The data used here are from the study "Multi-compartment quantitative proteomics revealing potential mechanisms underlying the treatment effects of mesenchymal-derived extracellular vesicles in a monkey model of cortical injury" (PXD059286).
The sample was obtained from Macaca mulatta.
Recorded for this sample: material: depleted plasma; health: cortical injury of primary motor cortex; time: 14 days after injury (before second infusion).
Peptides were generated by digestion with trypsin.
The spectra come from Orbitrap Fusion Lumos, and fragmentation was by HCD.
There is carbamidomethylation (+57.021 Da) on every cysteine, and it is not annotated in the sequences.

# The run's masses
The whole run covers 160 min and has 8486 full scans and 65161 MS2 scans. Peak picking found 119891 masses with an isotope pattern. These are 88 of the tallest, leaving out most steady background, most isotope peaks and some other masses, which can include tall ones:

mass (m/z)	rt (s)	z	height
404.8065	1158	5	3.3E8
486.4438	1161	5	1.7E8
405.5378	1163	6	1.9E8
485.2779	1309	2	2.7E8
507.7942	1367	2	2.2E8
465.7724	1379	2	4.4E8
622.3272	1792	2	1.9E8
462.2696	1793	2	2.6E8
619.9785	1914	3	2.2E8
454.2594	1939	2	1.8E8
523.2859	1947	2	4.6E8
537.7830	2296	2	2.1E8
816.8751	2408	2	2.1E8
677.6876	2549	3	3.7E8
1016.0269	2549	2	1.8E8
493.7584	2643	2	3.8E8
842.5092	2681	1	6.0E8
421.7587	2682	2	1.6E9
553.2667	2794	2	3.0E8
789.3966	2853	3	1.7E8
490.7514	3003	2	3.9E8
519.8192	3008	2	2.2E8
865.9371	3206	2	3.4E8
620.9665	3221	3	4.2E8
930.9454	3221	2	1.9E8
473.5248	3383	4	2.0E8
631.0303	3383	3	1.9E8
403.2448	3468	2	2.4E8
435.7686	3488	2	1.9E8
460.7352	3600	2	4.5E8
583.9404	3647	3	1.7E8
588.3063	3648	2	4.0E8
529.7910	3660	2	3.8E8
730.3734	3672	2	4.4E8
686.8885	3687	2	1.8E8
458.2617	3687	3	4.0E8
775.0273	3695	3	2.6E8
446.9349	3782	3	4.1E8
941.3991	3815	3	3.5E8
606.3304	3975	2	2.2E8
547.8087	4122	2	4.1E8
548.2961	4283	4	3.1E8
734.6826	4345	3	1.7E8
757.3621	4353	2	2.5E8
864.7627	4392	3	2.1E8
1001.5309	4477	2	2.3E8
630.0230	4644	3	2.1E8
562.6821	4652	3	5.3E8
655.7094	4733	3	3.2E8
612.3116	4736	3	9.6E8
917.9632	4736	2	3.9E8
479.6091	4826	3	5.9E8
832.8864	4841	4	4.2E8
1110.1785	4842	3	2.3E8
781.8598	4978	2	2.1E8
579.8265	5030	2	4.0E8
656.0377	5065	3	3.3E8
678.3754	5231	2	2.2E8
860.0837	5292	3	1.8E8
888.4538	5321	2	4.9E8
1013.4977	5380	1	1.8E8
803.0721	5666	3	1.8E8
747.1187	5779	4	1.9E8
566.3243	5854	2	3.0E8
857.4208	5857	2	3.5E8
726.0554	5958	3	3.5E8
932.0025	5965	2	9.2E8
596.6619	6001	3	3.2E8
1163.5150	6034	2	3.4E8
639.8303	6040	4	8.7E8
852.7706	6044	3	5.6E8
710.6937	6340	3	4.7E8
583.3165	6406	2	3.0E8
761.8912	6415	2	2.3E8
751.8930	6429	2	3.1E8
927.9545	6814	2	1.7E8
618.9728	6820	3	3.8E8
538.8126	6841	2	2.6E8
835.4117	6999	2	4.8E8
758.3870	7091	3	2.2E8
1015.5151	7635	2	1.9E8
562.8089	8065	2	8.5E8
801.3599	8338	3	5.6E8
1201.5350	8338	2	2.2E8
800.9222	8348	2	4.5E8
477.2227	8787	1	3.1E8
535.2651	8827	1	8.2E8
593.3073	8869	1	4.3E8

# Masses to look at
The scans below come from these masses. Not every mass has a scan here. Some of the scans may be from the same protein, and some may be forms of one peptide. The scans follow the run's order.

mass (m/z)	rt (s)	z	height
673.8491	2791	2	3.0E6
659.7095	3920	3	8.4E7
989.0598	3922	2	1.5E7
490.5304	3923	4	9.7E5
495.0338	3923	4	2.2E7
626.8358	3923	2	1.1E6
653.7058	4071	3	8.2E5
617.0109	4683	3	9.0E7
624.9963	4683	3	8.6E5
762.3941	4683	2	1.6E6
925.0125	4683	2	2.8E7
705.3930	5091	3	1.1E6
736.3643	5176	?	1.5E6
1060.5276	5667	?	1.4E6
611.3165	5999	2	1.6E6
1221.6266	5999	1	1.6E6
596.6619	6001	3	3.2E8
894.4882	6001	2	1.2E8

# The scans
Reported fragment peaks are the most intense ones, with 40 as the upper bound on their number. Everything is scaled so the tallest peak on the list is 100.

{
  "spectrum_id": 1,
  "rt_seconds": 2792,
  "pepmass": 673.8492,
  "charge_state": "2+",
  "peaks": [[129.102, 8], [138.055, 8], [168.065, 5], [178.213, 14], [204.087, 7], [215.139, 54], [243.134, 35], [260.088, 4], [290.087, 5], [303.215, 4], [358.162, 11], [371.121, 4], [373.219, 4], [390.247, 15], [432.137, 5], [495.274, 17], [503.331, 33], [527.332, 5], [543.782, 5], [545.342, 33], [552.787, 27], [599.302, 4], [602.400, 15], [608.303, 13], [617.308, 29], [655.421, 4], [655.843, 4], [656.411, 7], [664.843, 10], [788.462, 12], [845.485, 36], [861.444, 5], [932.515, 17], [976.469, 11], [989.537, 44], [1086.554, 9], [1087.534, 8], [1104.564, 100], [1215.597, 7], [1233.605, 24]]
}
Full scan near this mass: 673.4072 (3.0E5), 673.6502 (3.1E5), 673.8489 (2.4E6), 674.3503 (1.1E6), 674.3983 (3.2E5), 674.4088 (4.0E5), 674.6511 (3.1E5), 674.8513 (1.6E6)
Assignment: IEDGSGDAVLSRK (0.99)
Source protein: Complement C3 (C3, H9EXI6)
Ion assignments:
1104.564,y11
215.139,a2
989.537,y10
845.485,y8
243.134,b2
503.331,y4
617.308,y12^2+
552.787,y11^2+
1233.605,y12
495.274,y10^2+
932.515,y9
602.400,y5
390.247,y3
608.303,y12-18^2+
788.462,y7
358.162,b3
664.843,precursor-18^2+
1086.554,y11-18
1087.534,y11-17
129.102,y1-18
656.411,y6-17
1215.597,y12-18
543.782,y11-18^2+
260.088,internal DGS
655.421,y6-18
373.219,y3-17
303.215,y2

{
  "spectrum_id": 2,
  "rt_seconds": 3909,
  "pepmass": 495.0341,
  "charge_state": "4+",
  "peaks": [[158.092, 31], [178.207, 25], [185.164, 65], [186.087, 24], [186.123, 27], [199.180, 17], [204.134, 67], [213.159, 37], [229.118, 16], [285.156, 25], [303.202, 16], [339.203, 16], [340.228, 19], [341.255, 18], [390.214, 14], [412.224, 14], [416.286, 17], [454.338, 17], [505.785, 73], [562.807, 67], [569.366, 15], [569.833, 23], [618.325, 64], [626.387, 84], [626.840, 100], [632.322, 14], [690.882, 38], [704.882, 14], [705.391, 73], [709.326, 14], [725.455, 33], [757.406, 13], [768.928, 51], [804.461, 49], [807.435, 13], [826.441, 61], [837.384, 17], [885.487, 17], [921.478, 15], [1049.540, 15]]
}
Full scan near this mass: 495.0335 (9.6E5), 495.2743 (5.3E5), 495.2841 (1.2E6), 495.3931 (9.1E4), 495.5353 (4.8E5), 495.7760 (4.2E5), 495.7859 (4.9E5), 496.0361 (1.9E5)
Assignment: KVLLDGVQNPRPEDLVGK (0.99)
Source protein: Complement C3 (C3, H9EXI6)
Ion assignments:
626.840,y11^2+
626.387,b6
505.785,y9^2+
204.134,y2
562.807,y10^2+
185.164,internal VL-28
618.325,y11-17^2+
213.159,internal VL
725.455,b7
186.123,y2-18
341.255,b3
454.338,b4
416.286,y4
229.118,internal LD
303.202,y3
569.366,b5
704.882,y13^2+
757.406,y7
Likely interfering peptide: NAVTTLWGK/2 at m/z 495.27, with b2 186.087, b3 285.156, y3 390.214, y6 705.391, y7 804.461

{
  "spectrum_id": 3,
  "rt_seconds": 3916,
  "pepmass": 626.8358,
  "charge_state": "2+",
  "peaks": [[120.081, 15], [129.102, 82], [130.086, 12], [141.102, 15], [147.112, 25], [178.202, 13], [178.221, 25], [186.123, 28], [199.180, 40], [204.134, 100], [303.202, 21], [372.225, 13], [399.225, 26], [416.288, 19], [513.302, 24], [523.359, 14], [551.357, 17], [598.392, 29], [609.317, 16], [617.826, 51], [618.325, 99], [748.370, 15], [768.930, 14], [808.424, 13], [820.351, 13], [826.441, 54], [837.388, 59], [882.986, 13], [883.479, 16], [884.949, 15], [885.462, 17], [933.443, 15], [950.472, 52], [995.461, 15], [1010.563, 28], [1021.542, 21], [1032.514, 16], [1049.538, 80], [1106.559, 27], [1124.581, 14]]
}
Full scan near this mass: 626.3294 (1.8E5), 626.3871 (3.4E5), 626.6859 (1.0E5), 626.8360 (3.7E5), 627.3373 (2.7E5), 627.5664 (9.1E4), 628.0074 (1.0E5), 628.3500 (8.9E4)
Against scan 2, this peptide measures about 724.45 Da lighter. The two peak together, so the shorter may have broken off the longer in the ion source. The peaks in common include scan 2's y2, y3 and y4.
Assignment: QNPRPEDLVGK (0.99)
Source protein: Complement C3 (C3, H9EXI6)
Ion assignments:
204.134,y2
618.325,precursor-17^2+
129.102,y1-18
1049.538,b9
837.388,b7
950.472,b8
617.826,precursor-18^2+
186.123,y2-18
1010.563,y9
1106.559,b10
147.112,y1
513.302,y5-18
303.202,y3
1021.542,a9
416.288,y4
1032.514,b9-17
933.443,b8-17
820.351,b7-17
130.086,y1-17

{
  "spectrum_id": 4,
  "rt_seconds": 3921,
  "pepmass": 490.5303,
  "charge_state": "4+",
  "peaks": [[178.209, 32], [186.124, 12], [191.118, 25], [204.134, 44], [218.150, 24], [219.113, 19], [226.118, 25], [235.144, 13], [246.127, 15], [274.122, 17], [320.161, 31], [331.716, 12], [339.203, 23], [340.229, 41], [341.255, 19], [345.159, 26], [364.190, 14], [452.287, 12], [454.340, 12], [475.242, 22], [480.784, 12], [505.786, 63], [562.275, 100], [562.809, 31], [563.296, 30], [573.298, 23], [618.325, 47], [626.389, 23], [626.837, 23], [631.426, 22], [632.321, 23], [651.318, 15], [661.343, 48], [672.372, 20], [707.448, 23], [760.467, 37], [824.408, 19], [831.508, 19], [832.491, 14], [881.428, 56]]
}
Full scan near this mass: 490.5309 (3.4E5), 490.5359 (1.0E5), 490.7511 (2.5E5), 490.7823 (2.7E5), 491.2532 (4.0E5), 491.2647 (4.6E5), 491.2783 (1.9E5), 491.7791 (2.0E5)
Assignment: KVLLD(-h2o)GVQNPRPEDLVGK (0.30)
Source protein: Complement C3 (C3, H9EXI6), if the peptide is right
Ion assignments:
505.786,y9^2+
618.325,y11-17^2+
204.134,y2
562.809,y10^2+
626.837,y11^2+
707.448,b7
341.255,b3
186.124,y2-18
454.340,b4

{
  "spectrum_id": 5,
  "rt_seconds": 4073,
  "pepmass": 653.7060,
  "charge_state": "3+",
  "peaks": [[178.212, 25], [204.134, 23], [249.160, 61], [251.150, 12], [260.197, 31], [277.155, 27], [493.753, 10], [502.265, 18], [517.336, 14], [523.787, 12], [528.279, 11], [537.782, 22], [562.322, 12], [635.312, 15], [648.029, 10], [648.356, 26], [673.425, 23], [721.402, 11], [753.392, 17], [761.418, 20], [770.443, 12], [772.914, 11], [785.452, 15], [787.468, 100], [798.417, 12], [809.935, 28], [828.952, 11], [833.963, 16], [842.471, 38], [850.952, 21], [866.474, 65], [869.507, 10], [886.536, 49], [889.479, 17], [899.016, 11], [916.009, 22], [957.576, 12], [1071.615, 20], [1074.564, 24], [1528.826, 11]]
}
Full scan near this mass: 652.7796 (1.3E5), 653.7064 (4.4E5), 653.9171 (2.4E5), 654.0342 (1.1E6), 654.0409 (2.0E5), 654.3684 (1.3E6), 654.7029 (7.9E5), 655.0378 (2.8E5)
Assignment: KVLLDGVQNPRPED(-h2o)LVGK (0.20) or KVLLD(-h2o)GVQNPRPEDLVGK (0.10) or KVLLDGVQNPRPE(-h2o)DLVGK (0.05)
Localization is not certain.
Source protein: Complement C3 (C3, H9EXI6), if the peptide is right
Ion assignments for the leading candidate:
866.474,y16^2+
809.935,y15^2+
204.134,y2
916.009,y17^2+
753.392,y14^2+
828.952,b15^2+
648.029,precursor-17^3+

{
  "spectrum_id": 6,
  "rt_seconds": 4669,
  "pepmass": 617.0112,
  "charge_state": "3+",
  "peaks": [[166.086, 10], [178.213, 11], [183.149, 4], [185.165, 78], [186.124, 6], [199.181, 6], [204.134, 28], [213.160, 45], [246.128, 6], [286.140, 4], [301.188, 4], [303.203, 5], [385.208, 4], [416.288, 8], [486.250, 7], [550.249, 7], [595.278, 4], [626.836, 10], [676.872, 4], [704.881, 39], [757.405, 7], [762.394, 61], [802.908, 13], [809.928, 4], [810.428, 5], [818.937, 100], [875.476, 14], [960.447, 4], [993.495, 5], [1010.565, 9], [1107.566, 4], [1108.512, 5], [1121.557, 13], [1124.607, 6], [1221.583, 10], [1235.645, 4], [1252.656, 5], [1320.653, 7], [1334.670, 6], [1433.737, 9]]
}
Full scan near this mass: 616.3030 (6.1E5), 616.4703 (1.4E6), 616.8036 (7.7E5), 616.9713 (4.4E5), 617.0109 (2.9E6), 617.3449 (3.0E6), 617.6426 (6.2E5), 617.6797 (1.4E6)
Against scan 2, this peptide measures about 128.10 Da lighter. Recurring here: scan 2's y2, y3, y4, y7, y11^2+ and y13^2+. Shifted by that mass: scan 2's b3 to 213.160 (b2 here).
Assignment: VLLDGVQNPRPEDLVGK (0.99)
Source protein: Complement C3 (C3, H9EXI6)
Ion assignments:
818.937,y15^2+
185.165,a2
762.394,y14^2+
213.160,b2
704.881,y13^2+
204.134,y2
875.476,y16^2+
626.836,y11^2+
1433.737,b13
1010.565,y9
416.288,y4
757.405,y7
186.124,y2-18
1124.607,y10
810.428,y15-17^2+
303.203,y3
1252.656,y11
1235.645,y11-17
809.928,y15-18^2+
286.140,internal LDG
385.208,internal LDGV

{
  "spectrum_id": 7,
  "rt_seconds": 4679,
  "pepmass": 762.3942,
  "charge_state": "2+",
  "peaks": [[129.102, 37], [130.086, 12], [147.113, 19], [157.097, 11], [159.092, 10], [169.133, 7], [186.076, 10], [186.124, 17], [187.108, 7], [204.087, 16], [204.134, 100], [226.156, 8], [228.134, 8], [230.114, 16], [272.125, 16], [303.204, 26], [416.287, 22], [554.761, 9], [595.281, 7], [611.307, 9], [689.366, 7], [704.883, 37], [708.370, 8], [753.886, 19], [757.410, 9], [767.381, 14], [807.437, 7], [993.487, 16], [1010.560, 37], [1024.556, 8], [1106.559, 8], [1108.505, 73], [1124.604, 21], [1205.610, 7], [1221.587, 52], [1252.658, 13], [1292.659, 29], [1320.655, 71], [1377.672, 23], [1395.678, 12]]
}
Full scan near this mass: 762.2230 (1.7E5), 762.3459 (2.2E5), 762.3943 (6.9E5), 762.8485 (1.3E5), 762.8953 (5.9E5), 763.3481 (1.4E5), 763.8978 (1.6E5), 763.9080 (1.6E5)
Against scan 3, the neutral mass is about 271.12 Da heavier. The peaks in common include scan 3's y1, y2, y3, y4 and y9. Shifted by that mass: that scan's b7 to 1108.505 (b10 here), b8 to 1221.587 (b11 here), b9 to 1320.655 (b12 here), b10 to 1377.672 (b13 here).
Assignment: DGVQNPRPEDLVGK (0.99)
Source protein: Complement C3 (C3, H9EXI6)
Ion assignments:
204.134,y2
1108.505,b10
1320.655,b12
1221.587,b11
704.883,y13^2+
129.102,y1-18
1010.560,y9
1292.659,a12
303.204,y3
1377.672,b13
416.287,y4
1124.604,y10
147.113,y1
753.886,precursor-17^2+
186.124,y2-18
993.487,b9
272.125,b3
767.381,b7
1252.658,y11
130.086,y1-17
157.097,internal GV
554.761,b10^2+
611.307,internal PEDLVG
757.410,y7
708.370,internal PRPEDL
228.134,internal VQ
187.108,y2-17
595.281,internal PRPED

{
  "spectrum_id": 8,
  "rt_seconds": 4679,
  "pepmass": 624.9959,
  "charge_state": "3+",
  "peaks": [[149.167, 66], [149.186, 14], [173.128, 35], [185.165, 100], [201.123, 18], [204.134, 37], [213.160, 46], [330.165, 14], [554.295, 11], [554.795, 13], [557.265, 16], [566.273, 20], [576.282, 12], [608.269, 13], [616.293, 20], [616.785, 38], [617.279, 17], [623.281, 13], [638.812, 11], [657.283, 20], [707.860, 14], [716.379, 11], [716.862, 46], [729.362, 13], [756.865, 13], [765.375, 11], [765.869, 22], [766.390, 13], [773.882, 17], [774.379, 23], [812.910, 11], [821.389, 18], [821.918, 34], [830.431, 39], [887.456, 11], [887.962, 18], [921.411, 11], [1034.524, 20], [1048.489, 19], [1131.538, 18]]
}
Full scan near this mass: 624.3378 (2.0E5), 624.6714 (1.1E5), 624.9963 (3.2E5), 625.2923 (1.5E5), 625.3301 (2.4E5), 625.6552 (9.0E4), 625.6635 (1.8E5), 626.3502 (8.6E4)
Against scan 6, the neutral mass is about 23.95 Da heavier. Shared peaks include that scan's b2 and y2. Shifted by that mass, divided by the ion's charge: scan 6's y9 to 1034.524, y11^2+ to 638.812, y13^2+ to 716.862, y14^2+ to 774.379, y16^2+ to 887.456.
Assignment: VLLDGVQNPRPEDLVGK + an aluminium ion in place of three protons (+23.958 Da) (site open) (0.90)
Source protein: Complement C3 (C3, H9EXI6)
Ion assignments:
185.165,a2
716.862,y13^2+
213.160,b2
204.134,y2
821.918,y15-18^2+
774.379,y14^2+
765.869,y14-17^2+
566.273,y10-17^2+
1034.524,y9
1131.538,y10-17
887.962,y16^2+ 13C
707.860,y13-18^2+
729.362,b13^2+
765.375,y14-18^2+
638.812,y11^2+
887.456,y16^2+

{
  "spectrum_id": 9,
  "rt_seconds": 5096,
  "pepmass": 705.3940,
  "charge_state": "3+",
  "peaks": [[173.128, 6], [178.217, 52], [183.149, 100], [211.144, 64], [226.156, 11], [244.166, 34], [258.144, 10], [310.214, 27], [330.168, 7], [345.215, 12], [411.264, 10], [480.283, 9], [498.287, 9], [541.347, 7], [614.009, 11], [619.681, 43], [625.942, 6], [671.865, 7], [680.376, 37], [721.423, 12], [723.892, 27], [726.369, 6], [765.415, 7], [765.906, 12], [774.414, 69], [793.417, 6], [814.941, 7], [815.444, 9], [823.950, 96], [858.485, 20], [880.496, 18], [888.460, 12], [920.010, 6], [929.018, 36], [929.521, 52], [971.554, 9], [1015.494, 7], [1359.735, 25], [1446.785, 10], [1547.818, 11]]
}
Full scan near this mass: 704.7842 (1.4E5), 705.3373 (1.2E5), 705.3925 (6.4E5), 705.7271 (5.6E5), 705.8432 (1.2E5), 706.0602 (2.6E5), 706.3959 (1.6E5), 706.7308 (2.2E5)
Assignment: SGIPIVTSPYQIHFTKTPK (0.99)
Source protein: Complement C3 (C3, H9EXI6)
Ion assignments:
183.149,internal IP-28
823.950,y14^2+
774.414,y13^2+
211.144,internal IP
929.521,y16^2+ 13C
619.681,y16^3+
680.376,y11^2+
929.018,y16^2+
244.166,y2
310.214,internal PIV
723.892,y12^2+
1359.735,y11
858.485,y7
880.496,y15^2+
345.215,y3
765.906,y13-17^2+
721.423,y6
226.156,y2-18
1547.818,y13
258.144,b3
411.264,internal PIVT
1446.785,y12
815.444,y14-17^2+
971.554,y8
671.865,y11-17^2+
765.415,y13-18^2+
814.941,y14-18^2+
920.010,y16-18^2+

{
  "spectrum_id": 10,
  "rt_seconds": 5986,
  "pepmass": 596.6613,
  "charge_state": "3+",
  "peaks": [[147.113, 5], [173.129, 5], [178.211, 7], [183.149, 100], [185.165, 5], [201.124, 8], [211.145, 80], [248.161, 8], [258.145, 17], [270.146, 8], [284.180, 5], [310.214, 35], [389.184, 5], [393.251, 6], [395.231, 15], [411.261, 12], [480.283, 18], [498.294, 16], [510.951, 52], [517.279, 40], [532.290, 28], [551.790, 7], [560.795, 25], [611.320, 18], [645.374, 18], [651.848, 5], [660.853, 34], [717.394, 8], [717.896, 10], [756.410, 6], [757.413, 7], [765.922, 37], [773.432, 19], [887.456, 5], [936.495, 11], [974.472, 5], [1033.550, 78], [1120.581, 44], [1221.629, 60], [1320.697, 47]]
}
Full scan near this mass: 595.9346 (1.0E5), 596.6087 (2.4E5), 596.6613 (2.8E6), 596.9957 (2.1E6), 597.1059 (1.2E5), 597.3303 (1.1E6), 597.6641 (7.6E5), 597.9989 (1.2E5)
Compared with scan 9, this peptide measures about 326.20 Da lighter. Shared peaks include that scan's b3. Shifted by that mass, divided by the ion's charge: that scan's y6 to 395.231 (y3 here), y7 to 532.290 (y4 here), y11 to 1033.550 (y8 here), y11^2+ to 517.279 (y8^2+ here), y12 to 1120.581 (y9 here).
Assignment: SGIPIVTSPYQIHFTK (0.99)
Source protein: Complement C3 (C3, H9EXI6)
Ion assignments:
183.149,internal IP-28
211.145,internal IP
1033.550,y8
1221.629,y10
510.951,y13^3+
1320.697,y11
1120.581,y9
517.279,y8^2+
765.922,y13^2+
310.214,internal PIV
660.853,y11^2+
532.290,y4
560.795,y9^2+
773.432,y6
645.374,y5
611.320,y10^2+
258.145,b3
498.294,internal PIVTS
395.231,y3
411.261,internal PIVT
936.495,y7
717.896,y12^2+ 13C
248.161,y2
717.394,y12^2+
201.124,internal VT
757.413,y13-17^2+
551.790,y9-18^2+
756.410,y6-17
389.184,internal PYQ
147.113,y1
651.848,y11-18^2+
173.129,internal VT-28

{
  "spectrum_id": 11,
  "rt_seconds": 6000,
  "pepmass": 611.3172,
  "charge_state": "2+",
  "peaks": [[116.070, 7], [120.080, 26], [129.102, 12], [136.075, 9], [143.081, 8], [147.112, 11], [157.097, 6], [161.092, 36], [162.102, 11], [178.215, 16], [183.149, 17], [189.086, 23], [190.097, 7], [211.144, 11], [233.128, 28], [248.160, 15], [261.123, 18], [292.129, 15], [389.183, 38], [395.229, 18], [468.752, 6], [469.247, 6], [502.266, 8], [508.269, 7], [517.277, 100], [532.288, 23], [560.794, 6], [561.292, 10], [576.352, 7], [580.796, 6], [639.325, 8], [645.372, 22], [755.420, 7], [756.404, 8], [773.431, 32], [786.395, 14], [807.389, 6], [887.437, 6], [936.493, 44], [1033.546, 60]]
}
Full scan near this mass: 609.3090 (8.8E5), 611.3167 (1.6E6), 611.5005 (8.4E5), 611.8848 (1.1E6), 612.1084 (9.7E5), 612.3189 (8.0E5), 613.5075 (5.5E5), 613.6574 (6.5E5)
Compared with scan 10, this peptide measures about 566.34 Da lighter. The two peak together, so the shorter may have broken off the longer in the ion source. The peaks in common include scan 10's y3, y4, y5, y6, y7, y8, y8^2+ and y9^2+.
Assignment: TSPYQIHFTK (0.99)
Source protein: Complement C3 (C3, H9EXI6)
Ion assignments:
517.277,y8^2+
1033.546,y8
936.493,y7
389.183,internal PYQ
161.092,a2
773.431,y6
233.128,internal PY-28
120.080,F immonium
189.086,b2
532.288,y4
645.372,y5
395.229,y3
261.123,internal PY
292.129,internal YQ
248.160,y2
786.395,internal PYQIHF
129.102,y1-18
147.112,y1
136.075,Y immonium
756.404,y6-17
639.325,internal PYQIH
502.266,internal PYQI
755.420,y6-18
508.269,y8-18^2+
560.794,y9^2+
468.752,y7^2+

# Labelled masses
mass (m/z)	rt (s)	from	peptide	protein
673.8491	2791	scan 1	IEDGSGDAVLSRK	Complement C3 (H9EXI6)
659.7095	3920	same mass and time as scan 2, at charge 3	KVLLDGVQNPRPEDLVGK	Complement C3 (H9EXI6)
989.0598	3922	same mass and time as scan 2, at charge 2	KVLLDGVQNPRPEDLVGK	Complement C3 (H9EXI6)
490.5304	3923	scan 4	KVLLD(-h2o)GVQNPRPEDLVGK (only a guess)	Complement C3 (H9EXI6), if the peptide is right
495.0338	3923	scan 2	KVLLDGVQNPRPEDLVGK	Complement C3 (H9EXI6)
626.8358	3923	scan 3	QNPRPEDLVGK	Complement C3 (H9EXI6)
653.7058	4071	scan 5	KVLLDGVQNPRPED(-h2o)LVGK (only a guess)	Complement C3 (H9EXI6), if the peptide is right
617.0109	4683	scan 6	VLLDGVQNPRPEDLVGK	Complement C3 (H9EXI6)
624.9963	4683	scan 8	VLLDGVQNPRPEDLVGK, carrying an aluminium ion in place of three protons (+23.958 Da) at an undetermined site	Complement C3 (H9EXI6)
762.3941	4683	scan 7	DGVQNPRPEDLVGK	Complement C3 (H9EXI6)
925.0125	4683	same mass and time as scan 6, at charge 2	VLLDGVQNPRPEDLVGK	Complement C3 (H9EXI6)
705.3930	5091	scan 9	SGIPIVTSPYQIHFTKTPK	Complement C3 (H9EXI6)
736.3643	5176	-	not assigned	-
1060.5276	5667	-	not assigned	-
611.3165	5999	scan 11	TSPYQIHFTK	Complement C3 (H9EXI6)
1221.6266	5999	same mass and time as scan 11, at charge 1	TSPYQIHFTK	Complement C3 (H9EXI6)
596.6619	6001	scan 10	SGIPIVTSPYQIHFTK	Complement C3 (H9EXI6)
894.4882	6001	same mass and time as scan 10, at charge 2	SGIPIVTSPYQIHFTK	Complement C3 (H9EXI6)

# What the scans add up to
- Scans 1, 2, 3, 6, 7, 8, 9, 10 and 11: 8 peptides of Complement C3 (C3, H9EXI6). These scans cover residues 293-322 and 344-362 of its 1663 residues. Scans 4 and 5 may belong here too.